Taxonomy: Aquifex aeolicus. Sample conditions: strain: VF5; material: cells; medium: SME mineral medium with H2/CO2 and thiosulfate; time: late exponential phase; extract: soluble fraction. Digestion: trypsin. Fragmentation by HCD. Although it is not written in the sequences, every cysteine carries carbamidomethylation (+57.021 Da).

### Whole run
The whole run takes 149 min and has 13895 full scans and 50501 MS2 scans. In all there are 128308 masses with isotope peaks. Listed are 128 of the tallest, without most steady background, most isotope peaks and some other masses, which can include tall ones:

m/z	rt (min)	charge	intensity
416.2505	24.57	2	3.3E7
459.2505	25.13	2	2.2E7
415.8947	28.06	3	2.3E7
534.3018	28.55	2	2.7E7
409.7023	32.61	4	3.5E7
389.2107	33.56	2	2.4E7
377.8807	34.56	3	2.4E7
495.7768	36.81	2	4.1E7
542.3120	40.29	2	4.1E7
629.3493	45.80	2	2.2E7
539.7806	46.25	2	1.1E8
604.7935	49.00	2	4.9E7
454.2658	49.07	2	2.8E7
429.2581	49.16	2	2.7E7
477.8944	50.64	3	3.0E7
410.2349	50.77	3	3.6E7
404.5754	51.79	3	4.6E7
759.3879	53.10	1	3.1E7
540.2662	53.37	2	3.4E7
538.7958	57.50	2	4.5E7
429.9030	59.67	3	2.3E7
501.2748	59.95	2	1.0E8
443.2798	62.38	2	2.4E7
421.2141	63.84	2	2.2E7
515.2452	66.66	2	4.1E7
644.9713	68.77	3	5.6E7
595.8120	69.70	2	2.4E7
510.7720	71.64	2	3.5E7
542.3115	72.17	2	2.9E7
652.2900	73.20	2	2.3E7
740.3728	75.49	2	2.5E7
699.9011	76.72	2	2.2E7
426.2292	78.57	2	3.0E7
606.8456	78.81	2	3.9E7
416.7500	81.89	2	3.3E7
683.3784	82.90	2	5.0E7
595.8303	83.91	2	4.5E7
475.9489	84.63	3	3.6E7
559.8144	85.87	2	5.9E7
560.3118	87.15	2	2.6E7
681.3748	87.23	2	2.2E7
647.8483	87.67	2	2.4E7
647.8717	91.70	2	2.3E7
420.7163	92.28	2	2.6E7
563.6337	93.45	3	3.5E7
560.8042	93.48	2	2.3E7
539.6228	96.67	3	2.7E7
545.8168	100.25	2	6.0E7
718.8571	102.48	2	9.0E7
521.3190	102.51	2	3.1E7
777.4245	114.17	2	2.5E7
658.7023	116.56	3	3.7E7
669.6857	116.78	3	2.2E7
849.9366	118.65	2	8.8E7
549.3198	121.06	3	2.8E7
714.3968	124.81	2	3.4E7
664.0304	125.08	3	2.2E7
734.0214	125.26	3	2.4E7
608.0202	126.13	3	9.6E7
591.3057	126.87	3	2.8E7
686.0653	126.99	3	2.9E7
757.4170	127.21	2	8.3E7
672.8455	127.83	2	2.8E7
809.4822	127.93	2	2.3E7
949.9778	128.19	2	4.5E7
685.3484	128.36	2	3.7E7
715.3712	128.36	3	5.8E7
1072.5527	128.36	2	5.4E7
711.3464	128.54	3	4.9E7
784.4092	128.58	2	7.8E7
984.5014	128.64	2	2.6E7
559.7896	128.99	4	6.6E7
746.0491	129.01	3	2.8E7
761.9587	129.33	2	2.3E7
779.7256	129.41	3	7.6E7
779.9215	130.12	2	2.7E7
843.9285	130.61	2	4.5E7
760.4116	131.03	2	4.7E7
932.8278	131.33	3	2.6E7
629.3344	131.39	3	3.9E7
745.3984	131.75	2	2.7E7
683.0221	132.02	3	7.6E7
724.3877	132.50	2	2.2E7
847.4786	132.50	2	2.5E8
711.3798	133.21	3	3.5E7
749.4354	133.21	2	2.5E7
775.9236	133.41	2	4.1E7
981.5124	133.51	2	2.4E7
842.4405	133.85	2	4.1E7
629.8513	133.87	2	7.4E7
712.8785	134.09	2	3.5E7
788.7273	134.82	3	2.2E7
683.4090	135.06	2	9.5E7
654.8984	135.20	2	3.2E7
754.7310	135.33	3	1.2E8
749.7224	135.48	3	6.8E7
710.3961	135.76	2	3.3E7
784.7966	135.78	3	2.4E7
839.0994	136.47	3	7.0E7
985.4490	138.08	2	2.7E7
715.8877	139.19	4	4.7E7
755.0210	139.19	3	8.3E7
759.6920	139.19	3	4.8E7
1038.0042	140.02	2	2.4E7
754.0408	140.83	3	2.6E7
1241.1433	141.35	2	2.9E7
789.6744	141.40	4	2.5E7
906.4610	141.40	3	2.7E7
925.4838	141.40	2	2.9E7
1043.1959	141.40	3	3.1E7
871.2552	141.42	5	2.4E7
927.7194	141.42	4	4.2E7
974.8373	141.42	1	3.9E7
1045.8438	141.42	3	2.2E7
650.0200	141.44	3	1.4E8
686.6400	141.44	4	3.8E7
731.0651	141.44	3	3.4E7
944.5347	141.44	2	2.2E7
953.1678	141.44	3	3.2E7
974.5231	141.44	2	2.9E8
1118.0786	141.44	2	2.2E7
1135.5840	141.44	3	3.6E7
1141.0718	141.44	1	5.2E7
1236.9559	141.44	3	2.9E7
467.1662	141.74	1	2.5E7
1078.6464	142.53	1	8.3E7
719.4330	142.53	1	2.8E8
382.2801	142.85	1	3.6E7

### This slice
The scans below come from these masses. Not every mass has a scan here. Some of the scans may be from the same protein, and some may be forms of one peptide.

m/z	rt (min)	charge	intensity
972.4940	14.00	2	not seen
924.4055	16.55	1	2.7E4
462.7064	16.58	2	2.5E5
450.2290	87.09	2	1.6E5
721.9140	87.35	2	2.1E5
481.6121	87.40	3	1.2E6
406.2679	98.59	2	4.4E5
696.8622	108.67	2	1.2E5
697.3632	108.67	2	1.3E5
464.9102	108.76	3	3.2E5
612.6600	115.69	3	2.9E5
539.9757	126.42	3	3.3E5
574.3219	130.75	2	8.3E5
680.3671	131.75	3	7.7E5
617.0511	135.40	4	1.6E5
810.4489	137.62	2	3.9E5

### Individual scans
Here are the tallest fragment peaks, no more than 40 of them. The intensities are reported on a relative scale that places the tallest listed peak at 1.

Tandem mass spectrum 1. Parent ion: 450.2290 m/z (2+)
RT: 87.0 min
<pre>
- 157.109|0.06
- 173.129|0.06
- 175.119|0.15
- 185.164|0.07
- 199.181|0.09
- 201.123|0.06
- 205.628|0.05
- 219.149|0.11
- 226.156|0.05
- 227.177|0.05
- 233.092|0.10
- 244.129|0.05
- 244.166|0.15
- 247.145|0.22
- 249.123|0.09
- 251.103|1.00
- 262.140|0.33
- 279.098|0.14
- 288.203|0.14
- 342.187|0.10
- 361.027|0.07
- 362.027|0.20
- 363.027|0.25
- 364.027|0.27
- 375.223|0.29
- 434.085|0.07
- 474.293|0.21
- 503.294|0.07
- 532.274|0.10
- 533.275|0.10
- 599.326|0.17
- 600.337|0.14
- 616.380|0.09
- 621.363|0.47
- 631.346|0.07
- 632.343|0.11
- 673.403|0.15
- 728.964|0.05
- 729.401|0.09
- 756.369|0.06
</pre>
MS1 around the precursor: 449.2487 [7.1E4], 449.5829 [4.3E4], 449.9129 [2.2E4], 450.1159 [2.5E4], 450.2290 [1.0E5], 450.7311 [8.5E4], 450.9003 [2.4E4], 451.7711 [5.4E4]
Interpreted peaks: 262.140 [y2 +DK] | 375.223 [y3 +I] | 474.293 [y4 +V] | 621.363 [y5 +F] | 279.098 [b2 +DY] | 244.129 [y2-18] | 251.103 [a2] | 219.149 [internal FV-28] | 247.145 [internal FV]
Candidates:
1. DYFVIDK | near certain

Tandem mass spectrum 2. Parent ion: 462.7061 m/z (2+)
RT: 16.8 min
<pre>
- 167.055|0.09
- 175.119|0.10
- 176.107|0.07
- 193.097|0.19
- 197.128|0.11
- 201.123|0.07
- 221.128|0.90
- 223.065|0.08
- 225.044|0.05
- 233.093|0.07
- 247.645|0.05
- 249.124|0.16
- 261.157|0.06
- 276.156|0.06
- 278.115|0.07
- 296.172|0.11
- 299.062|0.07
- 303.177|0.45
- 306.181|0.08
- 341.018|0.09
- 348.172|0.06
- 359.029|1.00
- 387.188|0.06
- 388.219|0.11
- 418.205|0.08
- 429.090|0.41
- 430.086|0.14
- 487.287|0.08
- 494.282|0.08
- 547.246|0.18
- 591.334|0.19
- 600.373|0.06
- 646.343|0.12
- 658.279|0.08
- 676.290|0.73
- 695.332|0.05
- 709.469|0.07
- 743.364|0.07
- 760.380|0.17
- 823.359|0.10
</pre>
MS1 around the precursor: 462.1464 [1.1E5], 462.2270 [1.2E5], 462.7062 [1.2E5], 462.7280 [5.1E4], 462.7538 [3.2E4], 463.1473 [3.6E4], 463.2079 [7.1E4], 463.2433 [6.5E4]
Interpreted peaks: 175.119 [y1 +R] | 303.177 [y2 +Q] | 418.205 [y3 +D] | 547.246 [y4 +E] | 676.290 [y5 +E] | 823.359 [y6 +F] | 249.124 [b2 +TF] | 658.279 [y5-18] | 221.128 [a2]
Candidates:
1. TFEEDQR | near certain

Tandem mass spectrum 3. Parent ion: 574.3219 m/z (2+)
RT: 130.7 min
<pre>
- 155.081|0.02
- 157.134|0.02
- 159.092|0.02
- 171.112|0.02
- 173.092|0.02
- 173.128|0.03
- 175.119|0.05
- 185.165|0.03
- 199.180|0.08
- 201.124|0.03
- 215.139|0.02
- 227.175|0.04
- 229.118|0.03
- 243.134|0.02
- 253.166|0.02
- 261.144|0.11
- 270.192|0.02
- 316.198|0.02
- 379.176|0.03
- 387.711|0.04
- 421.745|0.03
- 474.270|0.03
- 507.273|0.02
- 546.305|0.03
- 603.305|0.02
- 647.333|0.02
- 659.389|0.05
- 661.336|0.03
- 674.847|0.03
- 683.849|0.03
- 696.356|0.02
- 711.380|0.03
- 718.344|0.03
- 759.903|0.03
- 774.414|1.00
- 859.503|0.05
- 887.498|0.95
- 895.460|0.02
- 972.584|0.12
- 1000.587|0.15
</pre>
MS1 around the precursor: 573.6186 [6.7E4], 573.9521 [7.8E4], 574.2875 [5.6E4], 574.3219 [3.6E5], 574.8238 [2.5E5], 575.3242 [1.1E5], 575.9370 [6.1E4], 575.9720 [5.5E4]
Interpreted peaks: 261.144 [y2 +IE] | 270.192 [b2 +IR] | 546.305 [b4 +EF] | 659.389 [b5 +L] | 774.414 [b6 +D] | 387.711 [b6(2+)] | 887.498 [b7 +L] | 1000.587 [b8 +I] | 243.134 [y2-18] | 253.166 [b2-17] | 859.503 [a7] | 972.584 [a8] | 199.180 [internal LI-28] | 201.124 [internal LD-28] | 227.175 [internal LI] | 229.118 [internal LD]
Candidates:
1. IREFLDLIE | near certain

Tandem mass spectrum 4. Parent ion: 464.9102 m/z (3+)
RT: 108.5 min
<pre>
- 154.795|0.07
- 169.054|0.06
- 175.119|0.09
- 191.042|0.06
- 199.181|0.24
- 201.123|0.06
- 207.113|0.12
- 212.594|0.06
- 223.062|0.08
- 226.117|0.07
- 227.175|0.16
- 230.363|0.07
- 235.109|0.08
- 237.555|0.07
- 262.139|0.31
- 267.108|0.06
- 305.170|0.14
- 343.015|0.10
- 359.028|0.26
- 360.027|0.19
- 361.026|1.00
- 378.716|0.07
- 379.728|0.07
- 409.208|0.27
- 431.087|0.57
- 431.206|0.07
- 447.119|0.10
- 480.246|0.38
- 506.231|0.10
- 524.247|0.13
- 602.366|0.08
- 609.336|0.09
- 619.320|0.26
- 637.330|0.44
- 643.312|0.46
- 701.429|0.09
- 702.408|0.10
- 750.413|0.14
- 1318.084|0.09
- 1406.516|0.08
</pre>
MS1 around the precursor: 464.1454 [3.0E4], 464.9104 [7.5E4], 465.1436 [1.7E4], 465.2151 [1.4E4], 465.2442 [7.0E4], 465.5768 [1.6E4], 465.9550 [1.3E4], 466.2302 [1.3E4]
Interpreted peaks: 262.139 [y2 +DK] | 409.208 [y3 +F] | 480.246 [y4 +A] | 643.312 [y5 +Y] | 524.247 [b5] | 637.330 [b6 +L] | 750.413 [b7 +I] | 506.231 [b5-18] | 619.320 [b6-18] | 609.336 [a6]
Candidates:
1. GLEHSLIYAFDK | near certain

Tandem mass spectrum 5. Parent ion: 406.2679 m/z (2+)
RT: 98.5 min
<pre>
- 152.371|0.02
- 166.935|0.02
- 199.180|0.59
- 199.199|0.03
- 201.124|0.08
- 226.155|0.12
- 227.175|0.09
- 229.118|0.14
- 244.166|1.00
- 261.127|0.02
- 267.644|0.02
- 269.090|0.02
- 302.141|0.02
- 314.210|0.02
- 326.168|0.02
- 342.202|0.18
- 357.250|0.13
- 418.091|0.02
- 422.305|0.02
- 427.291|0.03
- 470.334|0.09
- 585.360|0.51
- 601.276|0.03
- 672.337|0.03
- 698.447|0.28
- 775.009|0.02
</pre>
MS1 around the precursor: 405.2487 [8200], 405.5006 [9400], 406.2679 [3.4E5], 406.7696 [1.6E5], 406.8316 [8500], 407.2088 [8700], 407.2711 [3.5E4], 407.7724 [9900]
Interpreted peaks: 244.166 [y2 +PK] | 357.250 [y3 +L] | 470.334 [y4 +I] | 585.360 [y5 +D] | 698.447 [y6 +L] | 227.175 [b2 +LL] | 342.202 [b3 +D] | 226.155 [y2-18] | 199.180 [a2] | 314.210 [a3] | 201.124 [internal LD-28] | 229.118 [internal LD]
Candidates:
1. LLDILPK | near certain

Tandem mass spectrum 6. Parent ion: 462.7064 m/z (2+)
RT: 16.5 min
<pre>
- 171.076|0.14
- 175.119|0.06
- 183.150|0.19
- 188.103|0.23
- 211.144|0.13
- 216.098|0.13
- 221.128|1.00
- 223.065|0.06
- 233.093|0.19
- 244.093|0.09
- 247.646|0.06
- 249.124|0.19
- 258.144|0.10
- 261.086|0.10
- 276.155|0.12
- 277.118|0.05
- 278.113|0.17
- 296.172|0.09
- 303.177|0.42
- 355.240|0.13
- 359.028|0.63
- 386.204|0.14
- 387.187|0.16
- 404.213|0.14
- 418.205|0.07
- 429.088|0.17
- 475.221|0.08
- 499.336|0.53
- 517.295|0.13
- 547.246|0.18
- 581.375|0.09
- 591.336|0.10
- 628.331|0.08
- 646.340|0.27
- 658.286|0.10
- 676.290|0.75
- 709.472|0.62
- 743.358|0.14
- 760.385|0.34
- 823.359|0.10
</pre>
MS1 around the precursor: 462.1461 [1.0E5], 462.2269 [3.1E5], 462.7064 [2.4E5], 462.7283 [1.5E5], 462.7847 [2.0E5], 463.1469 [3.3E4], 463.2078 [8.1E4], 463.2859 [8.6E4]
Same precursor as scan 2 and at about the same time. Shared peaks include that scan's b2, y1, y2, y3, y4, y5 and y6.
Interpreted peaks: 175.119 [y1 +R] | 303.177 [y2 +Q] | 418.205 [y3 +D] | 547.246 [y4 +E] | 676.290 [y5 +E] | 823.359 [y6 +F] | 249.124 [b2 +TF] | 658.286 [y5-18] | 221.128 [a2]
Candidates:
1. TFEEDQR | near certain
Apparently also in the isolation window: YNEIQEK/2 at m/z 462.23, with 276.155 [y2] | 278.113 [b2] | 404.213 [y3] | 517.295 [y4] | 646.340 [y5] | 760.385 [y6]

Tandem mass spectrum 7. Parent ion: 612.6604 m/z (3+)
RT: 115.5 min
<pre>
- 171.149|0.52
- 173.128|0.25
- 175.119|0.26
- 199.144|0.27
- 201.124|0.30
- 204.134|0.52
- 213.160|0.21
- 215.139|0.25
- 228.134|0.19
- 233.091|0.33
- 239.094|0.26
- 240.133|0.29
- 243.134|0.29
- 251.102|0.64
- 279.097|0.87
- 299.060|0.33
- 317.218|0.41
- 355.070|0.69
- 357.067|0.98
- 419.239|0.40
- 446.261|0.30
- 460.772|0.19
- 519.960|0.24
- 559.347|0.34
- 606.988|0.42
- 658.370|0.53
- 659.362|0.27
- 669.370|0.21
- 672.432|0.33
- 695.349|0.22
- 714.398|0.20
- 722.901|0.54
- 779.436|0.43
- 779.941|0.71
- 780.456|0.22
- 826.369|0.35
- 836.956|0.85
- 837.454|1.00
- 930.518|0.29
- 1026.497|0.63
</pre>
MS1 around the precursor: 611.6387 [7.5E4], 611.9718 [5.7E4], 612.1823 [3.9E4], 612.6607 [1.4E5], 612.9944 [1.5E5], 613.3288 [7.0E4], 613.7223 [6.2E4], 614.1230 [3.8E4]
Interpreted peaks: 204.134 [y2 +GK] | 317.218 [y3 +L] | 446.261 [y4 +E] | 559.347 [y5 +L] | 672.432 [y6 +L] | 930.518 [y8 +EE] | 658.370 [y11(2+) +KEK] | 722.901 [y12(2+) +E] | 779.436 [y13(2+) +L] | 519.960 [y13(3+)] | 836.956 [y14(2+) +D] | 279.097 [b2 +YD] | 714.398 [y12-17(2+)] | 251.102 [a2] | 606.988 [prec-17(3+)] | 215.139 [internal LE-28] | 243.134 [internal LE] | 779.941 [y13(2+) M+1] | 837.454 [y14(2+) M+1]
Candidates:
1. YDLEKEKEELLELGK | near certain

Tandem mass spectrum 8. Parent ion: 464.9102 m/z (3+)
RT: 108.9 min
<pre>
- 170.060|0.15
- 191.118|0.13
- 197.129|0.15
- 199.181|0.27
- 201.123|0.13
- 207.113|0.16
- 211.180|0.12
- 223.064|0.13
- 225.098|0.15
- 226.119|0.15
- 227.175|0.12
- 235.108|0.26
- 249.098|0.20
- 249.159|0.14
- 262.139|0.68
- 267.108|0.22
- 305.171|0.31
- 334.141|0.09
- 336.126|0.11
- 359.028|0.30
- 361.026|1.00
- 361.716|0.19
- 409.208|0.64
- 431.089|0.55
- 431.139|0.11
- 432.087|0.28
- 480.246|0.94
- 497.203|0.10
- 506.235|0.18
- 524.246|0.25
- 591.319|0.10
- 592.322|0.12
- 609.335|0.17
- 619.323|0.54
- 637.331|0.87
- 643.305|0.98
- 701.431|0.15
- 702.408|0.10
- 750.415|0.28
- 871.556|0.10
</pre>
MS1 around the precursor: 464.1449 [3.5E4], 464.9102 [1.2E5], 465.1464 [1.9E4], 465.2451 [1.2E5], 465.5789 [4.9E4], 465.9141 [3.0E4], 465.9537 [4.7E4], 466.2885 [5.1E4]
Same precursor as scan 4 and at about the same time. Recurring here: that scan's b5, b6, b7, y2, y3, y4 and y5.
Interpreted peaks: 262.139 [y2 +DK] | 409.208 [y3 +F] | 480.246 [y4 +A] | 643.305 [y5 +Y] | 524.246 [b5] | 637.331 [b6 +L] | 750.415 [b7 +I] | 506.235 [b5-18] | 619.323 [b6-18] | 609.335 [a6] | 199.181 [internal LI-28] | 201.123 [internal SL] | 207.113 [internal YA-28] | 225.098 [internal HS] | 227.175 [internal LI] | 235.108 [internal YA] | 249.098 [internal EH-18] | 267.108 [internal EH] | 334.141 [internal AFD] | 497.203 [internal YAFD]
Candidates:
1. GLEHSLIYAFDK | near certain

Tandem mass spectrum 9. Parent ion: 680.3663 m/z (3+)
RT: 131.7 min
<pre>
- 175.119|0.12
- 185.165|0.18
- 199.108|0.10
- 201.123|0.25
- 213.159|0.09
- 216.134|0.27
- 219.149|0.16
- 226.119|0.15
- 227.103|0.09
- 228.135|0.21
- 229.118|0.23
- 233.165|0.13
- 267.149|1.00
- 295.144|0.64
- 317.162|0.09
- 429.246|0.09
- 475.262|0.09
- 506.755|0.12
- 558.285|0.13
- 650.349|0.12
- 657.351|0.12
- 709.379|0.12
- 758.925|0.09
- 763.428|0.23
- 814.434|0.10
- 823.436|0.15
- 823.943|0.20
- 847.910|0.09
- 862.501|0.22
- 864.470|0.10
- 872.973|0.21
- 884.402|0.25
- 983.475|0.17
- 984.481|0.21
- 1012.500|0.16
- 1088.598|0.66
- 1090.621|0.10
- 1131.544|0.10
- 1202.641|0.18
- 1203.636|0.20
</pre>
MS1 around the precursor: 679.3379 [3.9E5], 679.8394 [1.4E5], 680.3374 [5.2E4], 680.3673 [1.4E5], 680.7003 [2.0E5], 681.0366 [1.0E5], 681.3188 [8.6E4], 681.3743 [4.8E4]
Interpreted peaks: 650.349 [y5] | 763.428 [y6 +L] | 862.501 [y7 +V] | 1088.598 [y9 +PE] | 1202.641 [y10 +N] | 709.379 [y12(2+) +SK] | 758.925 [y13(2+) +V] | 823.436 [y14(2+) +E] | 872.973 [y15(2+) +V] | 295.144 [b2 +FF] | 317.162 [y5-17(2+)] | 657.351 [y11-17(2+)] | 814.434 [y14-18(2+)] | 864.470 [y15-17(2+)] | 267.149 [a2] | 185.165 [internal VL-28] | 199.108 [internal PE-28] | 201.123 [internal VE-28] | 213.159 [internal VL] | 216.134 [internal SK] | 227.103 [internal PE] | 228.135 [internal LN] | 229.118 [internal VE] | 429.246 [internal VSKN] | 823.943 [y14(2+) M+1] | 1203.636 [y10 M+1]
Candidates:
1. FFVEVSKNPEVLNFLEK | near certain

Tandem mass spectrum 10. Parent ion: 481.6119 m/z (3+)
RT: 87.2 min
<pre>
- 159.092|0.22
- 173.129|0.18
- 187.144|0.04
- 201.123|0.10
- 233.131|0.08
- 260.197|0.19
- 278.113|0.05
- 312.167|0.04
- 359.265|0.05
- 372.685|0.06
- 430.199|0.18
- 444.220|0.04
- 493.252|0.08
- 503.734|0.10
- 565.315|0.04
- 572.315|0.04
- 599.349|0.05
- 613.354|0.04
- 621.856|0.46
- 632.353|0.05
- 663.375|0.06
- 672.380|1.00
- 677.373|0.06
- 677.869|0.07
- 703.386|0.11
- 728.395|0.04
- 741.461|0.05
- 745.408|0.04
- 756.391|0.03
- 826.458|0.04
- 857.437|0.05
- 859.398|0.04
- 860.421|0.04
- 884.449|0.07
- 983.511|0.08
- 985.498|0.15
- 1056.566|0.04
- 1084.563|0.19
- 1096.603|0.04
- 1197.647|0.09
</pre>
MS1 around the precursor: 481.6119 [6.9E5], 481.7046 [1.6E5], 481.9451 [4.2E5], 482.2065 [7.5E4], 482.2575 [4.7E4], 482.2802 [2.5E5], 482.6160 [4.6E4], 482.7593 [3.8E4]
Interpreted peaks: 260.197 [y2 +LK] | 359.265 [y3 +V] | 745.408 [y6 +EEQ] | 565.315 [y9(2+) +RID] | 621.856 [y10(2+) +I] | 672.380 [y11(2+) +T] | 201.123 [b2 +VT] | 1084.563 [b9] | 663.375 [y11-18(2+)] | 173.129 [a2] | 1056.566 [a9]
Candidates:
1. VTIRIDEEQVLK | near certain

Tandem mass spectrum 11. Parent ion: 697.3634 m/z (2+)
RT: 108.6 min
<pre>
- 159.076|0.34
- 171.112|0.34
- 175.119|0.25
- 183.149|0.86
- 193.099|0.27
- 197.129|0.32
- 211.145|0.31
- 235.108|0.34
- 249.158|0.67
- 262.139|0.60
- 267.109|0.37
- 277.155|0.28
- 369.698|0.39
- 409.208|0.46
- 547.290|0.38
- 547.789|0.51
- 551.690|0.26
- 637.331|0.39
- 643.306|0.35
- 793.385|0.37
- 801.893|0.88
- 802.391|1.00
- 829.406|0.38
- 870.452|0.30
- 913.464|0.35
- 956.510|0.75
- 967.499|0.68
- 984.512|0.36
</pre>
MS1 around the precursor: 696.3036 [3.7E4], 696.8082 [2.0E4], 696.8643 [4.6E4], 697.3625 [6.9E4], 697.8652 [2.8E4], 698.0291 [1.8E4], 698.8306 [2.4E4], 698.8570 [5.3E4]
Interpreted peaks: 262.139 [y2 +DK] | 409.208 [y3 +F] | 643.306 [y5 +YA] | 956.510 [y8 +SLI] | 547.290 [y9(2+) +H] | 171.112 [b2 +GL] | 637.331 [b6] | 913.464 [b8 +IY] | 984.512 [b9 +A] | 369.698 [y6-18(2+)] | 547.789 [y9(2+) M+1]
Candidates:
1. GLEHSLIYAFDK selected as M+1 | near certain

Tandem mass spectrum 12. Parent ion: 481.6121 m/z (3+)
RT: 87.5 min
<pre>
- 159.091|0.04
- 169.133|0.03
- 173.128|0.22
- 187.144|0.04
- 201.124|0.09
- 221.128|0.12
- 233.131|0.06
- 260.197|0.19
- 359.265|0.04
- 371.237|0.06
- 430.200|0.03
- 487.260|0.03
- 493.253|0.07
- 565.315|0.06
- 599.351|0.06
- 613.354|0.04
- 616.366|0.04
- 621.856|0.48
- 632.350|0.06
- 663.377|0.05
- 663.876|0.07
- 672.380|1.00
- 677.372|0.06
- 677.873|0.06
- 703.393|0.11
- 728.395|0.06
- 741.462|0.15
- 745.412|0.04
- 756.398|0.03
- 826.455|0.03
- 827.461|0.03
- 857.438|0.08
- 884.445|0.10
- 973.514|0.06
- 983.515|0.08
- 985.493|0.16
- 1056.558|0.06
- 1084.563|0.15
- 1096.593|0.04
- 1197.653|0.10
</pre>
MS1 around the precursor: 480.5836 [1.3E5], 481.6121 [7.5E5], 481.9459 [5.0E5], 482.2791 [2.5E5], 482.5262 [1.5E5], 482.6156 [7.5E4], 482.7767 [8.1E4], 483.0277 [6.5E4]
The same precursor as scan 10 and at about the same time. The peaks in common include that scan's b2, b9, y2, y3, y6, y9(2+), y10(2+) and y11(2+).
Interpreted peaks: 260.197 [y2 +LK] | 359.265 [y3 +V] | 616.366 [y5 +EQ] | 745.412 [y6 +E] | 973.514 [y8 +ID] | 487.260 [y8(2+)] | 565.315 [y9(2+) +R] | 621.856 [y10(2+) +I] | 672.380 [y11(2+) +T] | 201.124 [b2 +VT] | 827.461 [b7] | 1084.563 [b9 +EQ] | 663.377 [y11-18(2+)] | 173.128 [a2] | 371.237 [internal TIR] | 663.876 [y11-18(2+) M+1]
Candidates:
1. VTIRIDEEQVLK | near certain

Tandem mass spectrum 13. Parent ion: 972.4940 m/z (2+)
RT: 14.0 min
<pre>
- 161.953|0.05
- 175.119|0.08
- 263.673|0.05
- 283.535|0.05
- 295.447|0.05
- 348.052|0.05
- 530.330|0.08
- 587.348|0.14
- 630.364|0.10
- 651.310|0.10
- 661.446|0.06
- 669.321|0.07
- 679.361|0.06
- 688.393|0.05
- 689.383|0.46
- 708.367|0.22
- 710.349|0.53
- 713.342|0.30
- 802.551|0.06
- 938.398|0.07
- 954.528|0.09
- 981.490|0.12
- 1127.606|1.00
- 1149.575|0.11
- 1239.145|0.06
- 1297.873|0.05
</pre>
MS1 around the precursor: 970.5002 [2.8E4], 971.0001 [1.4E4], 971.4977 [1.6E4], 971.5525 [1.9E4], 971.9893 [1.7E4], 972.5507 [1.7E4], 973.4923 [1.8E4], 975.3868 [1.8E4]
Interpreted peaks: -
Candidates: unassigned

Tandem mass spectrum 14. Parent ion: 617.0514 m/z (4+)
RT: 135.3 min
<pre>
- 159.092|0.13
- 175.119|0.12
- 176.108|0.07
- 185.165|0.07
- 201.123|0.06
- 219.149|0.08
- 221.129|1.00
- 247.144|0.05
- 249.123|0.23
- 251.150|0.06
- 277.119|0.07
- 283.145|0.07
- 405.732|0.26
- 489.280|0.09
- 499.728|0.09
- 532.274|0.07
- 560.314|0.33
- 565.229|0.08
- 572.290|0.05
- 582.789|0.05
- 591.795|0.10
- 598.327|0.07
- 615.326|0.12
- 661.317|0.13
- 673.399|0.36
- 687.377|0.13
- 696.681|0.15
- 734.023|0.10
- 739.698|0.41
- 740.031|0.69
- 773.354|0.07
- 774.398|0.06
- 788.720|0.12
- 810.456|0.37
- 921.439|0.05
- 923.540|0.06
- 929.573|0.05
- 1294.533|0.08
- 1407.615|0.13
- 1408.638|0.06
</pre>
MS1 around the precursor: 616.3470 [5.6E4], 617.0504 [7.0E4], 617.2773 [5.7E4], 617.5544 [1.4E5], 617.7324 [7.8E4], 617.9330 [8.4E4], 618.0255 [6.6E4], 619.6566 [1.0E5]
Interpreted peaks: 175.119 [y1 +R] | 489.280 [y4 +LNS] | 560.314 [y5 +A] | 673.399 [y6 +L] | 810.456 [y7 +H] | 405.732 [y7(2+)] | 923.540 [y8 +I] | 615.326 [y16(3+)] | 696.681 [y18(3+) +ED] | 739.698 [y19(3+) +E] | 788.720 [y20(3+) +F] | 249.123 [b2 +TF] | 1294.533 [b11] | 221.129 [a2] | 251.150 [internal IH] | 277.119 [internal FE] | 740.031 [y19(3+) M+1]
Candidates:
1. TFEEDQRGAMETFIHLALNSR | near certain

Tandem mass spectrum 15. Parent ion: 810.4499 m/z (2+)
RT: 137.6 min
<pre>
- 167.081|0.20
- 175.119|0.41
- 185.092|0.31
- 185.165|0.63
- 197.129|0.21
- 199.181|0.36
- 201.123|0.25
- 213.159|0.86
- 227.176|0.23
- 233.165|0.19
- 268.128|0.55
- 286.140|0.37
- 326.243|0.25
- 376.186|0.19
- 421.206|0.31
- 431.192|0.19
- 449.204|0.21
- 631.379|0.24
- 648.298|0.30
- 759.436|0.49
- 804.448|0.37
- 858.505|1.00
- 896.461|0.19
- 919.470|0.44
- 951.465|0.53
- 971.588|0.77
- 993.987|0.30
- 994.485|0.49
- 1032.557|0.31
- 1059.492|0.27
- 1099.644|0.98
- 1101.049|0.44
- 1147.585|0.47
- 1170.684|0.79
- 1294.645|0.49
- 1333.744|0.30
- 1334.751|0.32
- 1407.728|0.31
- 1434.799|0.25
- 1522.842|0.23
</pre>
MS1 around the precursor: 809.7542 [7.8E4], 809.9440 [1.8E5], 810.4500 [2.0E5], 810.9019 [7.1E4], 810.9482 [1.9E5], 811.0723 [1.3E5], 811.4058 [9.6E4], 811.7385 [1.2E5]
Interpreted peaks: 804.448 [y8] | 919.470 [y9 +D] | 1032.557 [y10 +L] | 1147.585 [y11 +D] | 1294.645 [y12 +F] | 1407.728 [y13 +L] | 213.159 [b2 +VI] | 326.243 [b3 +L] | 201.123 [y2-17] | 185.165 [a2] | 376.186 [internal LFD]
Candidates:
1. VILFDLDGTLIDSAK | very likely
Apparently also in the isolation window: PSTYAQIVQTLLER/2 at m/z 809.94, with 175.119 [y1] | 185.092 [b2] | 286.140 [b3] | 449.204 [b4] | 631.379 [y5] | 648.298 [b6] | 759.436 [y6] | 858.505 [y7] | 971.588 [y8] | 1099.644 [y9] | 1170.684 [y10] | 1333.744 [y11] | 1434.799 [y12]

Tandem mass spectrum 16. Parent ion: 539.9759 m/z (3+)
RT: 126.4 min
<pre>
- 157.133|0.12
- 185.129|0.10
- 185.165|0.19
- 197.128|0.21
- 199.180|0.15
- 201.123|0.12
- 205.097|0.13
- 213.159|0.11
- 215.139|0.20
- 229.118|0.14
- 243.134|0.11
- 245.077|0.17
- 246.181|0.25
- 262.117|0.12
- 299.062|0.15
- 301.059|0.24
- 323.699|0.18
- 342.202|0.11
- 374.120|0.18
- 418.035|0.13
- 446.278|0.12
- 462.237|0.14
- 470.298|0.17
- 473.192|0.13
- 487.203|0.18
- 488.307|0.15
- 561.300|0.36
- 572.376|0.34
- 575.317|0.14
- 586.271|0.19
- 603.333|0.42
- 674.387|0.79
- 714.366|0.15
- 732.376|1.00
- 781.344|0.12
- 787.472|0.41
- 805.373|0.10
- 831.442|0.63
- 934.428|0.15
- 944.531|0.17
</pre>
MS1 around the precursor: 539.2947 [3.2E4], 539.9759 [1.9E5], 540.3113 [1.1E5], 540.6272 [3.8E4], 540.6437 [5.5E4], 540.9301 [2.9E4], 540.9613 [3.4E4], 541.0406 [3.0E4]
Interpreted peaks: 246.181 [y2 +VK] | 488.307 [y4 +EI] | 603.333 [y5 +D] | 732.376 [y6 +E] | 831.442 [y7 +V] | 944.531 [y8 +L] | 205.097 [b2 +GF] | 462.237 [b4 +KE] | 561.300 [b5 +V] | 674.387 [b6 +L] | 787.472 [b7 +L] | 470.298 [y4-18] | 714.366 [y6-18] | 185.165 [internal VL-28] | 201.123 [internal EV-28] | 213.159 [internal VL] | 215.139 [internal EI-28] | 229.118 [internal EV] | 243.134 [internal EI] | 245.077 [internal ED] | 342.202 [internal EVL] | 374.120 [internal EDE] | 487.203 [internal EDEI]
Candidates:
1. GFKEVLLVEDEIVK | near certain

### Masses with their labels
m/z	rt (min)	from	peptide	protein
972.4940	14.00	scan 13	unassigned	-
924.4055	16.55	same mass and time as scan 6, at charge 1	TFEEDQR	aq_880
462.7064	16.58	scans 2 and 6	TFEEDQR	aq_880
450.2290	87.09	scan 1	DYFVIDK	hisZ
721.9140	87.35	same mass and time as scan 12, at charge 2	VTIRIDEEQVLK	Porin (O67714)
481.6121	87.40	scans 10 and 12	VTIRIDEEQVLK	Porin (O67714)
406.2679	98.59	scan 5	LLDILPK	hisZ
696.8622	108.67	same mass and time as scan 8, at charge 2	GLEHSLIYAFDK	hisZ
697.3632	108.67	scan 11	GLEHSLIYAFDK selected as M+1	hisZ
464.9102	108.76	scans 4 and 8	GLEHSLIYAFDK	hisZ
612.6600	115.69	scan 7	YDLEKEKEELLELGK	hisZ
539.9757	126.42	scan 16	GFKEVLLVEDEIVK	hisZ
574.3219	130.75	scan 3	IREFLDLIE	hisZ
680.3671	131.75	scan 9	FFVEVSKNPEVLNFLEK	hisZ
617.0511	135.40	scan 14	TFEEDQRGAMETFIHLALNSR	aq_880
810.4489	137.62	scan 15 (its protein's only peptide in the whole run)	VILFDLDGTLIDSAK	gph (rests on one peptide)

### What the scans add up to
- Scans 1, 3, 4, 5, 7, 8, 9, 11 and 16: 7 peptides of ATP phosphoribosyltransferase regulatory subunit (hisZ, O67223). These scans cover residues 192-223, 290-296, 302-308, 337-362 and 375-383 of its 383 residues.
- Scans 2, 6 and 14: 2 peptides of RNA-free ribonuclease P (aq_880, O67035). These scans cover residues 19-39 of its 192 residues.